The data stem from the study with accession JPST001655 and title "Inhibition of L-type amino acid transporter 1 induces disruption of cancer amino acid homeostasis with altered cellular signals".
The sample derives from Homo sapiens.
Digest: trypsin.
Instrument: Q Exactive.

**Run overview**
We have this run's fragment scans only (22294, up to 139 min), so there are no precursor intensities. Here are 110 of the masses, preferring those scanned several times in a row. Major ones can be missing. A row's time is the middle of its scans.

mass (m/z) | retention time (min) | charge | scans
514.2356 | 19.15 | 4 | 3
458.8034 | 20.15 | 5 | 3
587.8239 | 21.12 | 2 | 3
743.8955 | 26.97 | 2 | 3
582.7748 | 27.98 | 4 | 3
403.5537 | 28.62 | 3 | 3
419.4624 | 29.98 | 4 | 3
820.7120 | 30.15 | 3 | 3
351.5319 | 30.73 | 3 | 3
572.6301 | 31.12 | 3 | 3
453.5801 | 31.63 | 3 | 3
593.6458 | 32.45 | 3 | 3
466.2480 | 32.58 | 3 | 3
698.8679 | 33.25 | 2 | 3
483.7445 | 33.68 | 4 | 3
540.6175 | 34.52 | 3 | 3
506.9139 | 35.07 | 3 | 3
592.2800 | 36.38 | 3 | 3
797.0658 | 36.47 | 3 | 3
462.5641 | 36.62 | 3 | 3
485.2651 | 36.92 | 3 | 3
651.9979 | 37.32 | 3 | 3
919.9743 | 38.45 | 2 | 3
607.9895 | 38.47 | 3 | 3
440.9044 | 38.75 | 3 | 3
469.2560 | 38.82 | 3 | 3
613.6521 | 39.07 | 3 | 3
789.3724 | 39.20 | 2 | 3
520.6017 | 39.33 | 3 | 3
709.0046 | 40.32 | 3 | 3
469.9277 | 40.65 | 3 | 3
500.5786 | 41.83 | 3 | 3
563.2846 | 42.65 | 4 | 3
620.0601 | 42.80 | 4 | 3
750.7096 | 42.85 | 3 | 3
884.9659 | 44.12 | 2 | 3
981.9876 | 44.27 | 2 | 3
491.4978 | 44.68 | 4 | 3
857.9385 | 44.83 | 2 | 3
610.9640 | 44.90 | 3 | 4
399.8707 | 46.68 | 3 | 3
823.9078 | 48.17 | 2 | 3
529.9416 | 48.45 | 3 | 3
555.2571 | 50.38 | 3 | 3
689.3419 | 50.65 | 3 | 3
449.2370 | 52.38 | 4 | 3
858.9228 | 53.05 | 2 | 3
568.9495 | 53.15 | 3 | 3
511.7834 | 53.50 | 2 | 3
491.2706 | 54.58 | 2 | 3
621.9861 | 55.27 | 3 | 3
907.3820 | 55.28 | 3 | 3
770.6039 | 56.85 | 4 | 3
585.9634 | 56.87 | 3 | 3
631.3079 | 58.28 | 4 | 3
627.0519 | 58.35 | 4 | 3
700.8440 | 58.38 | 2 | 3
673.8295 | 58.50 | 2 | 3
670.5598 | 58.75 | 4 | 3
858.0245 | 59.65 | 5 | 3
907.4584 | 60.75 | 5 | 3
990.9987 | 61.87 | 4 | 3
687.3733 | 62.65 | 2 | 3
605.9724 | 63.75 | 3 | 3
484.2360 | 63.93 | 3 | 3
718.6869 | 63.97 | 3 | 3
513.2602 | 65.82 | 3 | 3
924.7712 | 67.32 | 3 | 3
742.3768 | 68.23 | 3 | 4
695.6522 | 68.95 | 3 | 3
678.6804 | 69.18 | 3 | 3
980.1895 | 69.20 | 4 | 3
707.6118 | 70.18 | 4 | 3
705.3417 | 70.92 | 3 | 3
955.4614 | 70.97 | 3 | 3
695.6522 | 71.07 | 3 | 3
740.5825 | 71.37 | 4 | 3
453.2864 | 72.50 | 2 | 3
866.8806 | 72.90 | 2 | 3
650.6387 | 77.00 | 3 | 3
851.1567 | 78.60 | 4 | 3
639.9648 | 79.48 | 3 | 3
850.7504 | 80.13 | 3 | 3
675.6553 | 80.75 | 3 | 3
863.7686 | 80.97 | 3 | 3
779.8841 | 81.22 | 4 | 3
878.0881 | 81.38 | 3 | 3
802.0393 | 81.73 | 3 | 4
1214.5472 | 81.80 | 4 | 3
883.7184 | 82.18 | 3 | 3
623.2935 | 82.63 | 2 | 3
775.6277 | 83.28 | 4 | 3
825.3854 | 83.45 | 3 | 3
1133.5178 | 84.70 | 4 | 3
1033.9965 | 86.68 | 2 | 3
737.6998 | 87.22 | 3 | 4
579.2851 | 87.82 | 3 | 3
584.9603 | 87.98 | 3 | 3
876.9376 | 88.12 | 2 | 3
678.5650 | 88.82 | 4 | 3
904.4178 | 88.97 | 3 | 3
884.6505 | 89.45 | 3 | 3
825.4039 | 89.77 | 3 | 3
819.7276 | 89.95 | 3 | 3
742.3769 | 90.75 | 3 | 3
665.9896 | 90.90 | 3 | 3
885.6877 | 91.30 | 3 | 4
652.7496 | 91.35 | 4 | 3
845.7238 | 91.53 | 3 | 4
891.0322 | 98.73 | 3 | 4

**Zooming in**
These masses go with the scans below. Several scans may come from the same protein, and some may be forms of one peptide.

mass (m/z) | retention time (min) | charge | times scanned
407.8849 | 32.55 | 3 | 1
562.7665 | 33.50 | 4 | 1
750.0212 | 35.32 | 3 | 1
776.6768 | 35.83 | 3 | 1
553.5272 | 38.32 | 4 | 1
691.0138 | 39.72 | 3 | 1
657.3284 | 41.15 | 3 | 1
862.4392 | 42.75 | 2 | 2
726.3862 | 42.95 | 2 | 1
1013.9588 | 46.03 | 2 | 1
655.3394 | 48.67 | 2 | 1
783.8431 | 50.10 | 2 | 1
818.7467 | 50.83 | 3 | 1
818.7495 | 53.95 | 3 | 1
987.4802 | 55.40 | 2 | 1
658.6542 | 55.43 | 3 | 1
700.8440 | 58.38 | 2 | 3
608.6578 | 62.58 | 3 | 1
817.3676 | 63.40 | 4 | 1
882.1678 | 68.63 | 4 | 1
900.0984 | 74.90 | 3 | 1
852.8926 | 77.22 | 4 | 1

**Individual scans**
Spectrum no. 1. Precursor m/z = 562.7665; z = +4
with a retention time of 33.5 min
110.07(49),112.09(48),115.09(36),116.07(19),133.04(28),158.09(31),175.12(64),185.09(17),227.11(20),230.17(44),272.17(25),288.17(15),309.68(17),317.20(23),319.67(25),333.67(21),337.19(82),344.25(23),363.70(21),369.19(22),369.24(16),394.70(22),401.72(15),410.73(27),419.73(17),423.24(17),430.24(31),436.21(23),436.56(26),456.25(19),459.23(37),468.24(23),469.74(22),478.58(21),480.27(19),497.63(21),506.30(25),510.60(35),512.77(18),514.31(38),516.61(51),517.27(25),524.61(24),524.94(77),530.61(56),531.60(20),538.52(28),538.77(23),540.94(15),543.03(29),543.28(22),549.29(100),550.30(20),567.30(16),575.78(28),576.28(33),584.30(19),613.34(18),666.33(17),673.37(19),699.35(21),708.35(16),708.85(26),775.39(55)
Fragment ions: {"110.07": "imm H", "112.09": "imm R-NH3", "133.04": "imm C(cam)", "158.09": "y1-NH3", "175.12": "y1", "230.17": "tag ion", "333.67": "b3-NH3^2", "369.19": "b4-NH3^2", "436.21": "y4", "469.74": "b6^2", "506.30": "b2-NH3", "575.78": "b8^2", "576.28": "b8^2 13C", "666.33": "b3-NH3", "775.39": "y7"}
Proposed sequence: (tmt)-RHC(cam)APSPDRS(ph)PELSSSR, probability 90%

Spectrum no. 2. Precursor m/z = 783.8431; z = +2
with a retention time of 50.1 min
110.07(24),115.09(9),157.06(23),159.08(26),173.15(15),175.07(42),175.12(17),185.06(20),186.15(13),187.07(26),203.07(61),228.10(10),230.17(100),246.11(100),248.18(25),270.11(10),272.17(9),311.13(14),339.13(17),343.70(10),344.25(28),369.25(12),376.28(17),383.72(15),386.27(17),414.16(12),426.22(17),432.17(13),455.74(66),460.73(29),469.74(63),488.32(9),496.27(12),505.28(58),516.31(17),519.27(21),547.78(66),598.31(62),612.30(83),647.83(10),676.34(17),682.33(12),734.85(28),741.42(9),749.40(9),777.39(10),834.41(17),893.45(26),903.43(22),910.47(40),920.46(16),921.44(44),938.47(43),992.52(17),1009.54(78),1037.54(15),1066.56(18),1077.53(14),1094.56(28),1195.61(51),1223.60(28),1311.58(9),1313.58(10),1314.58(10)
Fragment ions: {"159.08": "int(TG)", "175.07": "y2-H3PO4", "187.07": "int(GE)", "230.17": "tag ion", "246.11": "y3-H3PO4", "386.27": "b1", "432.17": "y5-H3PO4", "460.73": "b6-H2O^2", "469.74": "b6^2", "516.31": "b2-NH3", "519.27": "b7^2", "547.78": "b8^2", "612.30": "b9^2", "647.83": "b10^2", "676.34": "b3-NH3", "682.33": "b11-H3PO4^2", "734.85": "p-H3PO4^2", "777.39": "b4-NH3", "834.41": "b5-NH3", "910.47": "a6", "920.46": "b6-H2O", "921.44": "b6-NH3", "938.47": "b6", "1009.54": "a7", "1037.54": "b7", "1066.56": "a8", "1077.53": "b8-NH3", "1094.56": "b8", "1195.61": "a9", "1223.60": "b9"}
Proposed sequence: (tmt)-RFC(cam)TGSVGEAS(ph)S, probability 99%

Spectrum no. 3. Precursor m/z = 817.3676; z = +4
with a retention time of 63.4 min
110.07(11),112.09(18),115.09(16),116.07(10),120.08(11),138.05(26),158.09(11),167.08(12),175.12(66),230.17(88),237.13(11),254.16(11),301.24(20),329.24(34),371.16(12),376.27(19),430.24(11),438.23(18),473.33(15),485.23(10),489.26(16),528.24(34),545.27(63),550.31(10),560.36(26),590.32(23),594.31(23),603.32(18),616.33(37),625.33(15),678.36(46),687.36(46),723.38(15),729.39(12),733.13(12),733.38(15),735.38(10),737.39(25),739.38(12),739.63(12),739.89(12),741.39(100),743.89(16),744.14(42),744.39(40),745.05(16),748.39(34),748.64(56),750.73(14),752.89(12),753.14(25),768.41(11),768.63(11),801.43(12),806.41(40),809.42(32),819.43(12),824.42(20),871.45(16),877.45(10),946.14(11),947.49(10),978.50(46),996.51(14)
Fragment ions: {"112.09": "imm R-NH3", "120.08": "imm F", "158.09": "y1-NH3", "175.12": "y1", "230.17": "tag ion", "254.16": "int(PR)", "301.24": "a1", "329.24": "b1", "371.16": "int(PGSE)", "438.23": "int(PVPGS)", "489.26": "b2", "528.24": "y5-NH3", "545.27": "y5", "590.32": "b3", "594.31": "b8-H2O^2", "603.32": "b8^2", "616.33": "y12-H3PO4^2", "687.36": "b10-H3PO4^2", "723.38": "y7-H2O", "737.39": "b4", "741.39": "y7", "806.41": "b5-H2O", "824.42": "b5", "978.50": "y10-H3PO4"}
Proposed sequence: (tmt)-VC(cam)TFSPQRVS(ph)PTTS(ph)PRPAS(ph)PVPGSER, probability 65%

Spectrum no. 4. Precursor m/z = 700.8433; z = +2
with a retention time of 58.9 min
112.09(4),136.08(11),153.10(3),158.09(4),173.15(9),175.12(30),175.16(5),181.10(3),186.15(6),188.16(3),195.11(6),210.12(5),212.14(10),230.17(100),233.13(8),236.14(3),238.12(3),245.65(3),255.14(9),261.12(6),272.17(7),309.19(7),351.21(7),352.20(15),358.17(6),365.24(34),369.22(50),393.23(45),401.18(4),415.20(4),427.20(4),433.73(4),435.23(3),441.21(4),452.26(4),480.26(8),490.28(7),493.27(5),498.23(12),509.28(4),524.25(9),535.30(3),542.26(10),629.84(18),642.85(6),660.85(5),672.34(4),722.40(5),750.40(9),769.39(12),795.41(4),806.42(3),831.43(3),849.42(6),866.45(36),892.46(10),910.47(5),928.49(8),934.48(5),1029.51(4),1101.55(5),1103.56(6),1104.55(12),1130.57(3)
Fragment ions: {"112.09": "imm R-NH3", "136.08": "imm Y", "158.09": "y1-NH3", "175.12": "y1", "230.17": "tag ion", "255.14": "y2-NH3", "272.17": "y2", "351.21": "y3-H2O", "352.20": "y3-NH3", "358.17": "int(PPY)", "365.24": "a1", "369.22": "y3", "393.23": "b1", "452.26": "y4-H3PO4", "490.28": "b2", "722.40": "a4", "750.40": "b4", "910.47": "y8-H3PO4", "934.48": "b6-H3PO4"}
Proposed sequence: (tmt)-YPPYTT(ph)PPR, probability 98%

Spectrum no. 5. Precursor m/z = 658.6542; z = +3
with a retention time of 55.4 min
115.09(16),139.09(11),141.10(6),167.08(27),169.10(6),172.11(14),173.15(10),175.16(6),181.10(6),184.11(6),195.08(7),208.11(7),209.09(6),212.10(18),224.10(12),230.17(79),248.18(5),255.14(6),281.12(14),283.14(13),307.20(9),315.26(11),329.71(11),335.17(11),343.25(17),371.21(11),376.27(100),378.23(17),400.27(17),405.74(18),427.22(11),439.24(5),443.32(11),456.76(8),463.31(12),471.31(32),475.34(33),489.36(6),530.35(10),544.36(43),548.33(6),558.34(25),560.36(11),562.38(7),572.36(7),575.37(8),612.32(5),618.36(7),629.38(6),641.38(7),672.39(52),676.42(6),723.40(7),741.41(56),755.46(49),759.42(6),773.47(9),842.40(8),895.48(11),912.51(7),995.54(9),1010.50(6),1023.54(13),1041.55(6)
Fragment ions: {"184.11": "int(PN-CO)", "212.10": "int(PN)", "230.17": "tag ion", "283.14": "int(PGQ)", "315.26": "a1", "329.71": "y4-H3PO4^2", "343.25": "b1", "376.27": "y1", "378.23": "y5-H3PO4^2", "400.27": "b2", "427.22": "y5^2", "443.32": "a3", "471.31": "b3", "475.34": "y2", "530.35": "a4", "544.36": "y3-H3PO4", "558.34": "b4", "672.39": "b5", "741.41": "b6-H3PO4", "755.46": "y5-H3PO4", "895.48": "b8-H3PO4", "1023.54": "b9-H3PO4"}
Proposed sequence: (tmt)-LGASNS(ph)PGQPNS(ph)VK(tmt), probability 99%

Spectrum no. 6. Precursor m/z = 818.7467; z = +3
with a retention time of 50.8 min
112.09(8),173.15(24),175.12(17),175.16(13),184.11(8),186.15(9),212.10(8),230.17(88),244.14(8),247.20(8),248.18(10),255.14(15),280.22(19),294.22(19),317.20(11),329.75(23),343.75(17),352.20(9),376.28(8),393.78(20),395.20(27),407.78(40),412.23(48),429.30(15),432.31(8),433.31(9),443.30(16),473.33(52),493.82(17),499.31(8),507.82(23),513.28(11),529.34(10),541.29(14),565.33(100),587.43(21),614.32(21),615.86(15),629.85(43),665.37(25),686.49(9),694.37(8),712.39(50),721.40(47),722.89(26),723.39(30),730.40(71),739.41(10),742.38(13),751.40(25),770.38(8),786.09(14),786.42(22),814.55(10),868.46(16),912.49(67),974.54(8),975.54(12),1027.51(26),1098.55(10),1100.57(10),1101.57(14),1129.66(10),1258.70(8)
Fragment ions: {"112.09": "imm R-NH3", "175.12": "y1", "230.17": "tag ion", "244.14": "y2-H2O", "294.22": "b1^2", "343.75": "b2^2", "407.78": "b3^2", "412.23": "y4-H2O", "443.30": "b4^2", "499.31": "b5-NH3^2", "507.82": "b5^2", "513.28": "y5-H2O", "565.33": "b6^2", "587.43": "b1", "614.32": "y6-H3PO4", "629.85": "b7^2", "665.37": "b8^2", "686.49": "b2", "722.89": "b9^2", "723.39": "b9^2 13C", "742.38": "y7-H3PO4", "751.40": "b10^2", "786.09": "p-H3PO4^3", "786.42": "p-H3PO4^3 13C", "814.55": "b3", "912.49": "y9-H3PO4", "1027.51": "y10-H3PO4", "1098.55": "y11-H3PO4", "1129.66": "b6", "1258.70": "b7"}
Proposed sequence: (tmt)-K(tmt)VQAEDEAN(deam)GLQT(ph)TPASR, probability 90%

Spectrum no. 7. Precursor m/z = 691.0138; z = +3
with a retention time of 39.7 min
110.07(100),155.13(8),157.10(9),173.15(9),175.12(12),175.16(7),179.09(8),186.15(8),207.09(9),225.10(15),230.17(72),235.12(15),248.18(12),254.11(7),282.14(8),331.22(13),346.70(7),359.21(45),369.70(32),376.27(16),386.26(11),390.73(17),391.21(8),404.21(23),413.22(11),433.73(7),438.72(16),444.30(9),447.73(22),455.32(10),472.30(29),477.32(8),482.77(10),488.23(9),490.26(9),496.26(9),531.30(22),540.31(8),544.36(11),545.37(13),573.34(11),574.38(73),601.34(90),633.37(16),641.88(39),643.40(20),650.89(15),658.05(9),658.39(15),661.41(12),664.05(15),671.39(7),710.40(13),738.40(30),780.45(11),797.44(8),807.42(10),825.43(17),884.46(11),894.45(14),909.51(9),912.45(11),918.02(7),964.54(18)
Fragment ions: {"110.07": "imm H", "207.09": "int(HS-H2O)", "225.10": "int(HS)", "230.17": "tag ion", "282.14": "int(SPP)", "331.22": "a1", "359.21": "b1", "369.70": "b4^2", "390.73": "y5-H3PO4^2", "404.21": "b5-H2O^2", "413.22": "b5^2", "444.30": "a2", "447.73": "b6-H2O^2", "455.32": "int(PK(tmt))", "472.30": "b2", "477.32": "y2", "482.77": "y7-H3PO4^2", "496.26": "b7-H2O^2", "531.30": "y8-H3PO4^2", "573.34": "a3", "574.38": "y3", "601.34": "b3", "643.40": "y4-H3PO4", "710.40": "a4", "738.40": "b4", "780.45": "y5-H3PO4", "797.44": "a5", "807.42": "b5-H2O", "825.43": "b5", "884.46": "a6", "894.45": "b6-H2O", "912.45": "b6", "964.54": "y7-H3PO4"}
Proposed sequence: (tmt)-EIEHSSPPSHS(ph)PK(tmt)T, probability 85% / (tmt)-EIEHSS(ph)PPSHSPK(tmt)T, probability 5% / (tmt)-EIEHSSPPS(ph)HSPK(tmt)T, probability 5%

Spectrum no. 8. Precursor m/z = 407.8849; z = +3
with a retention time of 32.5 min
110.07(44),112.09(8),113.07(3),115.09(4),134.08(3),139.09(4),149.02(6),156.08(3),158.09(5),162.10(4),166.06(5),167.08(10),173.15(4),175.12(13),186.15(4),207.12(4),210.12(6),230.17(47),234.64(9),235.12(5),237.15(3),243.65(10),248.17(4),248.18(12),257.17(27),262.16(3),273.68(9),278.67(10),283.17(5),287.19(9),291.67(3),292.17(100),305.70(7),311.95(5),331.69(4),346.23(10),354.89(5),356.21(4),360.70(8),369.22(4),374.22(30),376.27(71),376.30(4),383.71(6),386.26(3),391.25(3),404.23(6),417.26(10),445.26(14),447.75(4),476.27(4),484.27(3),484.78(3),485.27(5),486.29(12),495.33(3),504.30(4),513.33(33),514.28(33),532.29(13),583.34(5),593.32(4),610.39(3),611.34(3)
Fragment ions: {"110.07": "imm H", "207.12": "int(PH-CO)", "230.17": "tag ion", "235.12": "int(PH)", "257.17": "y2^2", "287.19": "b1", "305.70": "y3^2", "346.23": "a2", "356.21": "b2-H2O", "374.22": "b2", "376.27": "y1", "417.26": "a3", "445.26": "b3", "513.33": "y2", "514.28": "b4-H3PO4", "610.39": "y3", "611.34": "b5-H3PO4"}
Proposed sequence: (tmt)-GSAS(ph)PHK(tmt), probability 99%

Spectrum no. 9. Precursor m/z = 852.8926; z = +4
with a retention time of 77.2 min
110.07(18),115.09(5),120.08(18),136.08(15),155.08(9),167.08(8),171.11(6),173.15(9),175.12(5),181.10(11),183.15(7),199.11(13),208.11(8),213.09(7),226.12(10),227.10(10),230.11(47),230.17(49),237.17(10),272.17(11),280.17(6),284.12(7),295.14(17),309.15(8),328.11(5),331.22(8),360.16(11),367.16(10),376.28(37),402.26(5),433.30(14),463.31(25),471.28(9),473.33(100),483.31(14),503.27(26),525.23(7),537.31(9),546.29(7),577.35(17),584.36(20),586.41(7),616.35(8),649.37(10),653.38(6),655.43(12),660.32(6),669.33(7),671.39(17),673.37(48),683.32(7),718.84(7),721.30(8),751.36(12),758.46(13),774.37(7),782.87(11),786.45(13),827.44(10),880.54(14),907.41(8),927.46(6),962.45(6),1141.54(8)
Fragment ions: nothing assigned
Proposed sequence: unassigned

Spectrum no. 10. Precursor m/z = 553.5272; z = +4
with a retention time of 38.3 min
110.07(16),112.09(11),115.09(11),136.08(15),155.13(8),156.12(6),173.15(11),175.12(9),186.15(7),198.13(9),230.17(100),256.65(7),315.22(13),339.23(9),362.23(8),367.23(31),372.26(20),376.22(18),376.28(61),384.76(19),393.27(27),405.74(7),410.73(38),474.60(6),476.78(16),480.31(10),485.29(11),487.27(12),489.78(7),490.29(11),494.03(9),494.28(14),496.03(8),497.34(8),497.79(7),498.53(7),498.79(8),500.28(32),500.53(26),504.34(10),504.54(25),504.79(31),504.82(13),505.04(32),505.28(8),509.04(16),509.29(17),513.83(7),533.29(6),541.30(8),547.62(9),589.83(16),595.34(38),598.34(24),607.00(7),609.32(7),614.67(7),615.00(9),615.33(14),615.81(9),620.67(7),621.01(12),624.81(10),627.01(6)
Fragment ions: {"110.07": "imm H", "112.09": "imm R-NH3", "230.17": "tag ion", "315.22": "y3^2", "339.23": "a1", "367.23": "b1", "376.22": "b4^2", "376.28": "y1", "384.76": "y4-NH3^2", "393.27": "y4^2", "410.73": "b5-H3PO4^2", "480.31": "b2", "485.29": "y6-H3PO4^2", "595.34": "b3", "598.34": "y8-H3PO4^2"}
Proposed sequence: (tmt)-HLDRS(ph)PES(ph)DRPRK(tmt), probability 99%

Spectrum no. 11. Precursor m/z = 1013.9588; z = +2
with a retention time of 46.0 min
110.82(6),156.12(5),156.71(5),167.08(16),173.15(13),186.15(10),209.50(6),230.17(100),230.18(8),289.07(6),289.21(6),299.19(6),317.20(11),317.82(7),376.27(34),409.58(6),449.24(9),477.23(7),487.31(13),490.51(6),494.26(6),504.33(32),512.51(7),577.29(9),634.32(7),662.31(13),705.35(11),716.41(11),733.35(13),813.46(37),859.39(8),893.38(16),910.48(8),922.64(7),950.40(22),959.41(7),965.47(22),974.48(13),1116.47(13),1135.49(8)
Fragment ions: {"230.17": "tag ion", "289.21": "a1", "317.20": "b1", "376.27": "y1", "449.24": "a2", "477.23": "b2", "487.31": "y2-NH3", "504.33": "y2", "577.29": "a3", "634.32": "y10-H3PO4^2", "662.31": "b4", "705.35": "a5", "716.41": "y4", "733.35": "b5", "813.46": "y5", "893.38": "b6", "950.40": "b7", "1116.47": "b9-H3PO4"}
Proposed sequence: (tmt)-SC(cam)QGAC(cam)GPS(ph)PPDQK(tmt), probability 99%

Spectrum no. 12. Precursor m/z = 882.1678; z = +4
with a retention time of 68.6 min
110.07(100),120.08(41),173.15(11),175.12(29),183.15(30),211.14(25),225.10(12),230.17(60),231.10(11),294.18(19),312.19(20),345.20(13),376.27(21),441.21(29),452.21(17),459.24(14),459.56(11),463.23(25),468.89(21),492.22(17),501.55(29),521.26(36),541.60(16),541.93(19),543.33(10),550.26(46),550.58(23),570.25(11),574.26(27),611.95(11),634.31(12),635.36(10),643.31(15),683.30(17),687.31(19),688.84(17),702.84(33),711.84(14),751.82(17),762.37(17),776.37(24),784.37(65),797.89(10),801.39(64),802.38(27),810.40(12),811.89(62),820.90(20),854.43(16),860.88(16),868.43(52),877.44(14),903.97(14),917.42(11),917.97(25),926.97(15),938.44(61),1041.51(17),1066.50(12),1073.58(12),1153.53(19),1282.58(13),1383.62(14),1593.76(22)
Fragment ions: {"110.07": "imm H", "120.08": "imm F", "175.12": "y1", "183.15": "int(PL-CO)", "211.14": "int(PL)", "225.10": "int(HS)", "230.17": "tag ion", "231.10": "int(TE)", "294.18": "int(PLT-H2O)", "312.19": "int(PLT)", "345.20": "b1", "441.21": "y9^2", "459.24": "b2", "463.23": "y5", "501.55": "b10^3", "521.26": "b7-H3PO4^2", "550.26": "y6", "550.58": "b11^3", "570.25": "b7^2", "574.26": "b12^3", "611.95": "b13^3", "634.31": "b9-H3PO4^2", "683.30": "b9^2", "702.84": "b10-H3PO4^2", "751.82": "b10^2", "776.37": "b11-H3PO4^2", "784.37": "y8", "802.38": "b5", "811.89": "b12-H3PO4^2", "860.88": "b12^2", "868.43": "b13-H3PO4^2", "917.42": "b13^2", "917.97": "b14-H3PO4^2", "938.44": "y10", "1041.51": "b7-H3PO4", "1066.50": "y11", "1153.53": "y12", "1282.58": "y13", "1383.62": "y14", "1593.76": "y16"}
Proposed sequence: (tmt)-DNVEDRT(ph)PEHFALVPLTESQGPPHSGSGSR, probability 99%

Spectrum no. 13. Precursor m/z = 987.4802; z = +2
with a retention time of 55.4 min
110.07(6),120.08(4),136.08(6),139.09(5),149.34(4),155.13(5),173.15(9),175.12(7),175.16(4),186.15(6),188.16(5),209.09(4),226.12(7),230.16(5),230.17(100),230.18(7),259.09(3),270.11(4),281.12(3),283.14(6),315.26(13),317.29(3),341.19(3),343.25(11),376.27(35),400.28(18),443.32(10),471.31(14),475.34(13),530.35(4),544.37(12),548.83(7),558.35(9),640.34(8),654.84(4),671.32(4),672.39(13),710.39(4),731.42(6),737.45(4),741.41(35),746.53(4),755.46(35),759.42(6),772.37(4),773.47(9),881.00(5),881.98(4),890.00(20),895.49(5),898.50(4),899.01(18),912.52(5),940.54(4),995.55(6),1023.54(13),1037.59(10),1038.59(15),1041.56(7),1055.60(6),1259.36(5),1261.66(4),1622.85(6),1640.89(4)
The same neutral mass as scan 5, in a different charge state and at about the same time. Shared peaks include scan 5's b1, b2, b3, b4, b5, y1 and y2.
Fragment ions: {"230.17": "tag ion", "283.14": "int(PGQ)", "315.26": "a1", "343.25": "b1", "376.27": "y1", "400.28": "b2", "443.32": "a3", "471.31": "b3", "475.34": "y2", "530.35": "a4", "544.37": "y3-H3PO4", "558.35": "b4", "672.39": "b5", "741.41": "b6-H3PO4", "755.46": "y5-H3PO4", "895.49": "b8-H3PO4", "940.54": "y7-H3PO4", "1023.54": "b9-H3PO4", "1037.59": "y8-H3PO4"}
Proposed sequence: (tmt)-LGASNS(ph)PGQPNS(ph)VK(tmt), probability 99%

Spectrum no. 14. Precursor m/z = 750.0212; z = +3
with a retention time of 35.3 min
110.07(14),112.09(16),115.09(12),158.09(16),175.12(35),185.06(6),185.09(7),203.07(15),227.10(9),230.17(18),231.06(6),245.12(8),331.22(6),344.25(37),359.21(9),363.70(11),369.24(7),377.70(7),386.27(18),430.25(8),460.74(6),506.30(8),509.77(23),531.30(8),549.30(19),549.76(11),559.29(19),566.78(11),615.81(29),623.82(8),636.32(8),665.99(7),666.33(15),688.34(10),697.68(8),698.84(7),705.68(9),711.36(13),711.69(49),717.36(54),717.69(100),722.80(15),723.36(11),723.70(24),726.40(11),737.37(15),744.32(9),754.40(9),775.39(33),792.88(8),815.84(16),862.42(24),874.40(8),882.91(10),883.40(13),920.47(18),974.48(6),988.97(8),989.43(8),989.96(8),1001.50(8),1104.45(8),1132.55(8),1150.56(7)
Fragment ions: {"110.07": "imm H", "112.09": "imm R-NH3", "158.09": "y1-NH3", "175.12": "y1", "185.09": "int(SP)", "227.10": "int(PE)", "230.17": "tag ion", "245.12": "y2-NH3", "377.70": "b4^2", "386.27": "b1", "460.74": "b6-H3PO4^2", "506.30": "b2-NH3", "509.77": "y9^2", "549.30": "y5", "566.78": "b8-H3PO4^2", "615.81": "y11^2", "666.33": "b3-NH3", "688.34": "b10-H3PO4^2", "698.84": "y13-H3PO4^2", "717.36": "p-H3PO4^3", "717.69": "p-H3PO4^3 13C", "726.40": "a4", "737.37": "b4-NH3", "754.40": "b4", "775.39": "y7", "862.42": "y8", "882.91": "y16-H3PO4^2", "883.40": "y16-H3PO4^2 13C", "920.47": "b6-H3PO4", "1001.50": "y9-NH3", "1132.55": "b8-H3PO4"}
Proposed sequence: (tmt)-RHC(cam)APS(ph)PDRSPELSSSR, probability 99%

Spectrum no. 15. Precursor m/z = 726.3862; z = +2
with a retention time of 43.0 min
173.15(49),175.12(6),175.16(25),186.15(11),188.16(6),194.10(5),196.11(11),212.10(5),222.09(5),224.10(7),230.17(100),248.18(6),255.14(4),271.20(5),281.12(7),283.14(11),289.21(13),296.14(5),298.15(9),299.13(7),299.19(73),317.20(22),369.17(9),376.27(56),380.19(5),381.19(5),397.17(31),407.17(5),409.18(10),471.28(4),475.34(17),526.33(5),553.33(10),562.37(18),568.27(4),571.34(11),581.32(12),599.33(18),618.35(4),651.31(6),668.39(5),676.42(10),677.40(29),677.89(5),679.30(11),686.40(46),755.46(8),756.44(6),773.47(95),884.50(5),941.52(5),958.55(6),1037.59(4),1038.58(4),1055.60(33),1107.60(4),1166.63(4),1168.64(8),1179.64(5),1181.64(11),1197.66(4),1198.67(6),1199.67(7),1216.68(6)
Fragment ions: {"230.17": "tag ion", "281.12": "int(PNS-H2O)", "283.14": "int(PGQ)", "299.13": "int(PNS)", "369.17": "a1", "376.27": "y1", "380.19": "int(PGQP)", "397.17": "b1", "475.34": "y2", "562.37": "y3", "581.32": "b4-H3PO4", "651.31": "a4", "676.42": "y4", "677.40": "p-H3PO4^2", "679.30": "b4", "755.46": "y5-H2O", "756.44": "y5-NH3", "773.47": "y5", "884.50": "y6-NH3", "941.52": "y7-NH3", "958.55": "y7", "1037.59": "y8-H2O", "1038.58": "y8-NH3", "1055.60": "y8"}
Proposed sequence: (tmt)-S(ph)PGQPNSVK(tmt), probability 99%

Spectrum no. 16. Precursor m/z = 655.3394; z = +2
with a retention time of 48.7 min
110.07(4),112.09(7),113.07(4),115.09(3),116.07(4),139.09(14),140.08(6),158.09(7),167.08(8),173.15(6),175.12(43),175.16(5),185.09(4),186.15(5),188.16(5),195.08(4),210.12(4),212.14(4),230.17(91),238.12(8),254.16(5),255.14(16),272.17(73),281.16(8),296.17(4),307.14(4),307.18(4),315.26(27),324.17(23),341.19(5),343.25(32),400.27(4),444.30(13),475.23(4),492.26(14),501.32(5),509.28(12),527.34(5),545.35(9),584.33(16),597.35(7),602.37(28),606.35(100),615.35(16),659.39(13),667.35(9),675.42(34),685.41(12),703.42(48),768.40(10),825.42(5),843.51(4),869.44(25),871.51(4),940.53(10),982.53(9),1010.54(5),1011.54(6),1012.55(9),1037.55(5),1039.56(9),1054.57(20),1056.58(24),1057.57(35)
Fragment ions: {"112.09": "imm R-NH3", "158.09": "y1-NH3", "175.12": "y1", "230.17": "tag ion", "254.16": "y2-H2O", "255.14": "y2-NH3", "272.17": "y2", "315.26": "a1", "341.19": "y3-H3PO4", "343.25": "b1", "444.30": "b2", "509.28": "y5-H3PO4", "527.34": "b3-H2O", "545.35": "b3", "602.37": "b4", "606.35": "p-H3PO4^2", "667.35": "y7-H3PO4", "675.42": "a5", "685.41": "b5-H2O", "703.42": "b5", "768.40": "y8-H3PO4", "843.51": "a7", "869.44": "y9-H3PO4", "871.51": "b7", "940.53": "b8-H3PO4"}
Proposed sequence: (tmt)-LTTGTPAS(ph)PR, probability 99%

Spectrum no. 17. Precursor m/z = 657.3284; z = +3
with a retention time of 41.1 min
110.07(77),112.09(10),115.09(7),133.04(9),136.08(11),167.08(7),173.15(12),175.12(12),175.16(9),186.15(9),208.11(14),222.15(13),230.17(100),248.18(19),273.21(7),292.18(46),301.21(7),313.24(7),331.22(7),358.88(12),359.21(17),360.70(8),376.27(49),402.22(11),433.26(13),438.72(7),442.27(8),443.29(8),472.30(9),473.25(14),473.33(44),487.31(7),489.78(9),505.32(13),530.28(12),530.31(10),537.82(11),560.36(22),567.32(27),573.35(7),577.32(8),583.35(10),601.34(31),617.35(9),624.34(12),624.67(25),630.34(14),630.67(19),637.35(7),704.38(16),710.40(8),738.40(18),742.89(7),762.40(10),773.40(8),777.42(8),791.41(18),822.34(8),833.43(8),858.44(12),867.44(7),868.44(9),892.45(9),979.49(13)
Fragment ions: {"110.07": "imm H", "230.17": "tag ion", "331.22": "a1", "359.21": "b1", "376.27": "y1", "472.30": "b2", "473.33": "y2", "489.78": "y7^2", "560.36": "y3", "573.35": "a3", "601.34": "b3", "624.67": "p-H3PO4^3", "710.40": "a4", "738.40": "b4"}
Proposed sequence: (tmt)-EIEHSS(ph)PPSHSPK(tmt), probability 50% / (tmt)-EIEHS(ph)SPPSHSPK(tmt), probability 45%

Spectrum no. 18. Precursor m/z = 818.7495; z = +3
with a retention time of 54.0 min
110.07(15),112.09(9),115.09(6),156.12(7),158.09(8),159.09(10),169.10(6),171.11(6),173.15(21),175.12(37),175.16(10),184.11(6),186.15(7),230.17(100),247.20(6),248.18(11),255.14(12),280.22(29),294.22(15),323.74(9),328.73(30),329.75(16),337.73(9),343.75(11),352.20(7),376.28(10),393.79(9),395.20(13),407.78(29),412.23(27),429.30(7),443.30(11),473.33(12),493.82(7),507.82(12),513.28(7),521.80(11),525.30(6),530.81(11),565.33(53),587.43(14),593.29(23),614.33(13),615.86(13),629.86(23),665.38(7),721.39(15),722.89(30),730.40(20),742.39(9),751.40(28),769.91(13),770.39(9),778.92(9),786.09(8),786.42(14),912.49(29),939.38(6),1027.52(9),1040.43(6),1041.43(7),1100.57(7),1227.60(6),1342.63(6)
The same precursor as scan 6, but 3 min later. A modification may sit on another residue here, which would move the fragments between the two sites. Shared peaks include scan 6's b4^2, b5^2, b6^2, b7^2, b8^2, b9^2, b10^2 and y1.
Fragment ions: {"112.09": "imm R-NH3", "158.09": "y1-NH3", "169.10": "int(PA)", "171.11": "int(GL)", "175.12": "y1", "230.17": "tag ion", "294.22": "b1^2", "343.75": "b2^2", "407.78": "b3^2", "412.23": "y4-H3PO4", "443.30": "b4^2", "507.82": "b5^2", "513.28": "y5-H3PO4", "565.33": "b6^2", "587.43": "b1", "614.33": "y6-H3PO4", "629.86": "b7^2", "665.38": "b8^2", "722.89": "b9^2", "742.39": "y7-H3PO4", "751.40": "b10^2", "786.09": "p-H3PO4^3", "786.42": "p-H3PO4^3 13C", "912.49": "y9-H3PO4", "1027.52": "y10-H3PO4", "1227.60": "y12-H3PO4", "1342.63": "y13-H3PO4"}
Proposed sequence: (tmt)-K(tmt)VQAEDEAN(deam)GLQTTPAS(ph)R, probability 90%

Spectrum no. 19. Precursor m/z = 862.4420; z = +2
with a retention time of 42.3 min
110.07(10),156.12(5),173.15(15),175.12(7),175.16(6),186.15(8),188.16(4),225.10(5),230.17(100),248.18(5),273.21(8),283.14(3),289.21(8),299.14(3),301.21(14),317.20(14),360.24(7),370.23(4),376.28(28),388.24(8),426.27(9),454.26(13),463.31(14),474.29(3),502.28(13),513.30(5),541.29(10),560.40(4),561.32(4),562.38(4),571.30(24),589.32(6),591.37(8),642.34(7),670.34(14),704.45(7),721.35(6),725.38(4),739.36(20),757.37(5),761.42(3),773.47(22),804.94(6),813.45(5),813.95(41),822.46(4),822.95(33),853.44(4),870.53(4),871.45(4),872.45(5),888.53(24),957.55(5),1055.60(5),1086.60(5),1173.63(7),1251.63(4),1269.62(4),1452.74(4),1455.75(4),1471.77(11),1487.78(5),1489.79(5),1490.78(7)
Relative to scan 15, the neutral mass is about 272.11 Da heavier. The peaks in common include that scan's y1, y3, y5 and y8.
Fragment ions: {"230.17": "tag ion", "273.21": "a1", "283.14": "int(PGQ)", "299.14": "int(PNS)", "301.21": "b1", "360.24": "a2", "370.23": "b2-H2O", "376.28": "y1", "388.24": "b2", "474.29": "a3", "502.28": "b3", "562.38": "y3", "571.30": "b4-H3PO4", "725.38": "b6-H3PO4", "773.47": "y5", "813.45": "p-H3PO4^2", "853.44": "p-H2O^2", "1055.60": "y8"}
Proposed sequence: (tmt)-ASNS(ph)PGQPNSVK(tmt), probability 99%

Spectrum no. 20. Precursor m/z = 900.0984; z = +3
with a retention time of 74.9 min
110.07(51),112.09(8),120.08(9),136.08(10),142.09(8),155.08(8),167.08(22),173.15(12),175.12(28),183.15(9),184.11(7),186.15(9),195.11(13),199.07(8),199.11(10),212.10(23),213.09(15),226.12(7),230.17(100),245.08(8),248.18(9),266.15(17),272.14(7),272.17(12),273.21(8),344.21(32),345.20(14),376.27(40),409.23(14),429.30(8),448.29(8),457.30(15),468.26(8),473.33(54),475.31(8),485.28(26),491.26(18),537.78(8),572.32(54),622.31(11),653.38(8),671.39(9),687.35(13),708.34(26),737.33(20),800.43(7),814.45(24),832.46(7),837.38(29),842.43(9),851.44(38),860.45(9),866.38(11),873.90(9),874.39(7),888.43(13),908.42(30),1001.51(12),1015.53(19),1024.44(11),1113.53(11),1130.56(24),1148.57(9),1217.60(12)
Fragment ions: nothing assigned
Proposed sequence: no peptide assigned

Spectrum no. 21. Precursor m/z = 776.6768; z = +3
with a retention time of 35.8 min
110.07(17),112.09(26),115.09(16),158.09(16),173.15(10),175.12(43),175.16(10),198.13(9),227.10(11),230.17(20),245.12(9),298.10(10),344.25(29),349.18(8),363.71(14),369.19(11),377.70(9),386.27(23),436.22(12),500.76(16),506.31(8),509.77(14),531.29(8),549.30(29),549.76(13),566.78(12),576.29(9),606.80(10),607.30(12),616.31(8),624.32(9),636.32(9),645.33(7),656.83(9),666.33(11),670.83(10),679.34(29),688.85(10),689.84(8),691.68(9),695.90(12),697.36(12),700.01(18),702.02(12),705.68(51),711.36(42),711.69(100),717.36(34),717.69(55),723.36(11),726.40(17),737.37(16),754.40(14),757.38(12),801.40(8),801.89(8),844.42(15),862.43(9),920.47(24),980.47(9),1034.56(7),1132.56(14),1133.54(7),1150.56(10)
Compared with scan 14, the neutral mass is about 79.97 Da heavier. Shared peaks include scan 14's b1, b4, b4^2, y1 and y5.
Fragment ions: {"110.07": "imm H", "112.09": "imm R-NH3", "158.09": "y1-NH3", "175.12": "y1", "230.17": "tag ion", "245.12": "y2-NH3", "349.18": "y3", "369.19": "b4-NH3^2", "377.70": "b4^2", "386.27": "b1", "436.22": "y4", "500.76": "y9-H3PO4^2", "506.31": "b2-NH3", "531.29": "y5-H2O", "549.30": "y5", "566.78": "b8-H3PO4^2", "606.80": "y11-H3PO4^2", "607.30": "y11-H3PO4^2 13C", "666.33": "b3-NH3", "726.40": "a4", "737.37": "b4-NH3", "754.40": "b4", "757.38": "y7-H2O", "844.42": "y8-H3PO4", "920.47": "b6-H3PO4", "1132.56": "b8-H3PO4"}
Proposed sequence: (tmt)-RHC(cam)APS(ph)PDRS(ph)PELSSSR, probability 80% / (tmt)-RHC(cam)APS(ph)PDRSPELS(ph)SSR, probability 15%

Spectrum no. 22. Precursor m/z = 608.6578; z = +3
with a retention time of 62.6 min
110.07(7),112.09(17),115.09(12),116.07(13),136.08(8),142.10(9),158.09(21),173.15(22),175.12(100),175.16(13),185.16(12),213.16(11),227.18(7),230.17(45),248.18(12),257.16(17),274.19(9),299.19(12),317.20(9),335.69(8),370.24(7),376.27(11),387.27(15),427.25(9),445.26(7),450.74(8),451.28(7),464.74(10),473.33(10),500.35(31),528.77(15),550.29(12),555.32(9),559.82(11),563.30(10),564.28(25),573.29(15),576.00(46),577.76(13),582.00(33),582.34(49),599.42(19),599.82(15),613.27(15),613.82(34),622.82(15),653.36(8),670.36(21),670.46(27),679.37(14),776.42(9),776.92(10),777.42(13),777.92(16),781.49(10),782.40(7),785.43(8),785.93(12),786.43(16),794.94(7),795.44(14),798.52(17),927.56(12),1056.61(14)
Fragment ions: {"112.09": "imm R-NH3", "158.09": "y1-NH3", "175.12": "y1", "185.16": "int(VL-CO)", "213.16": "int(VL)", "227.18": "int(LL)", "230.17": "tag ion", "257.16": "y2-NH3", "274.19": "y2", "317.20": "b1", "335.69": "b4-H3PO4^2", "370.24": "y3-NH3", "387.27": "y3", "427.25": "b2-H2O", "445.26": "b2", "464.74": "b6-H3PO4^2", "500.35": "y4", "528.77": "b7-H3PO4^2", "564.28": "b8-H3PO4^2", "576.00": "p-H3PO4^3", "577.76": "b7^2", "599.42": "y5", "613.27": "b8^2", "613.82": "b9-H3PO4^2", "670.36": "b10-H3PO4^2", "670.46": "y6", "781.49": "y7-NH3", "798.52": "y7", "927.56": "y8", "1056.61": "y9"}
Proposed sequence: (tmt)-SQS(ph)REEQAVLLVR, probability 95%

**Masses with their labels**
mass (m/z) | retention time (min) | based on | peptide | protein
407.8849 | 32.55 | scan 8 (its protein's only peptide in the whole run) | (tmt)-GSAS(ph)PHK(tmt) | CXXC1 (rests on one peptide)
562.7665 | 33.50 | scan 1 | (tmt)-RHC(cam)APSPDRS(ph)PELSSSR | RBM15
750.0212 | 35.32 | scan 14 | (tmt)-RHC(cam)APS(ph)PDRSPELSSSR | RBM15
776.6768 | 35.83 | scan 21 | (tmt)-RHC(cam)APS(ph)PDRS(ph)PELSSSR (site uncertain) | RBM15
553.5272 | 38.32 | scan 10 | (tmt)-HLDRS(ph)PES(ph)DRPRK(tmt) | RBM15
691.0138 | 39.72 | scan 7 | (tmt)-EIEHSSPPSHS(ph)PK(tmt)T (site uncertain) | GPR155
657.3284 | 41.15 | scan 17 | (tmt)-EIEHSS(ph)PPSHSPK(tmt) (site uncertain) | GPR155
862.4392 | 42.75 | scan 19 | (tmt)-ASNS(ph)PGQPNSVK(tmt) | RBM25
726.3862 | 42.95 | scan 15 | (tmt)-S(ph)PGQPNSVK(tmt) | RBM25
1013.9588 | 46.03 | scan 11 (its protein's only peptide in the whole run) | (tmt)-SC(cam)QGAC(cam)GPS(ph)PPDQK(tmt) | RCC1 (rests on one peptide)
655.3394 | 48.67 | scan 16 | (tmt)-LTTGTPAS(ph)PR | GAS2L1
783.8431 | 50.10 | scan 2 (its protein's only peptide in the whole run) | (tmt)-RFC(cam)TGSVGEAS(ph)S | ZNF337 (rests on one peptide)
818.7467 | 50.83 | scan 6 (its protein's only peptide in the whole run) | (tmt)-K(tmt)VQAEDEAN(deam)GLQT(ph)TPASR | CLIP1 (rests on one peptide)
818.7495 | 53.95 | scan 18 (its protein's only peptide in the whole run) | (tmt)-K(tmt)VQAEDEAN(deam)GLQTTPAS(ph)R | CLIP1 (rests on one peptide)
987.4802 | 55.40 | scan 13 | (tmt)-LGASNS(ph)PGQPNS(ph)VK(tmt) | RBM25
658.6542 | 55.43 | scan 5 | (tmt)-LGASNS(ph)PGQPNS(ph)VK(tmt) | RBM25
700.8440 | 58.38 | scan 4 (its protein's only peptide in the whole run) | (tmt)-YPPYTT(ph)PPR | KIF1C (rests on one peptide)
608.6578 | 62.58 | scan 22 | (tmt)-SQS(ph)REEQAVLLVR | GAS2L1
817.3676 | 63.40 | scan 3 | (tmt)-VC(cam)TFSPQRVS(ph)PTTS(ph)PRPAS(ph)PVPGSER (uncertain) | GAS2L1, if the peptide is right
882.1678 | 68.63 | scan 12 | (tmt)-DNVEDRT(ph)PEHFALVPLTESQGPPHSGSGSR | AFF1
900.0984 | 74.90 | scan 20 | unassigned | -
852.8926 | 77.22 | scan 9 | unassigned | -

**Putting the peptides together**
- Scans 1, 10, 14 and 21: 2 peptides of RNA-binding protein 15 (RBM15, Q96T37). These scans cover residues 652-681 of its 977 residues.
- Scans 5, 13, 15 and 19: 3 peptides of RNA-binding protein 25 (RBM25, P49756). These scans cover residues 672-685 of its 843 residues.
- Scans 7 and 17: 2 peptides of Lysosomal cholesterol signaling protein (GPR155, Q7Z3F1). These scans cover residues 857-870 of its 870 residues.
- Scans 16 and 22: 2 peptides of GAS2-like protein 1 (GAS2L1, Q99501). These scans cover residues 387-396 and 436-448 of its 681 residues. Scan 3 may belong here too.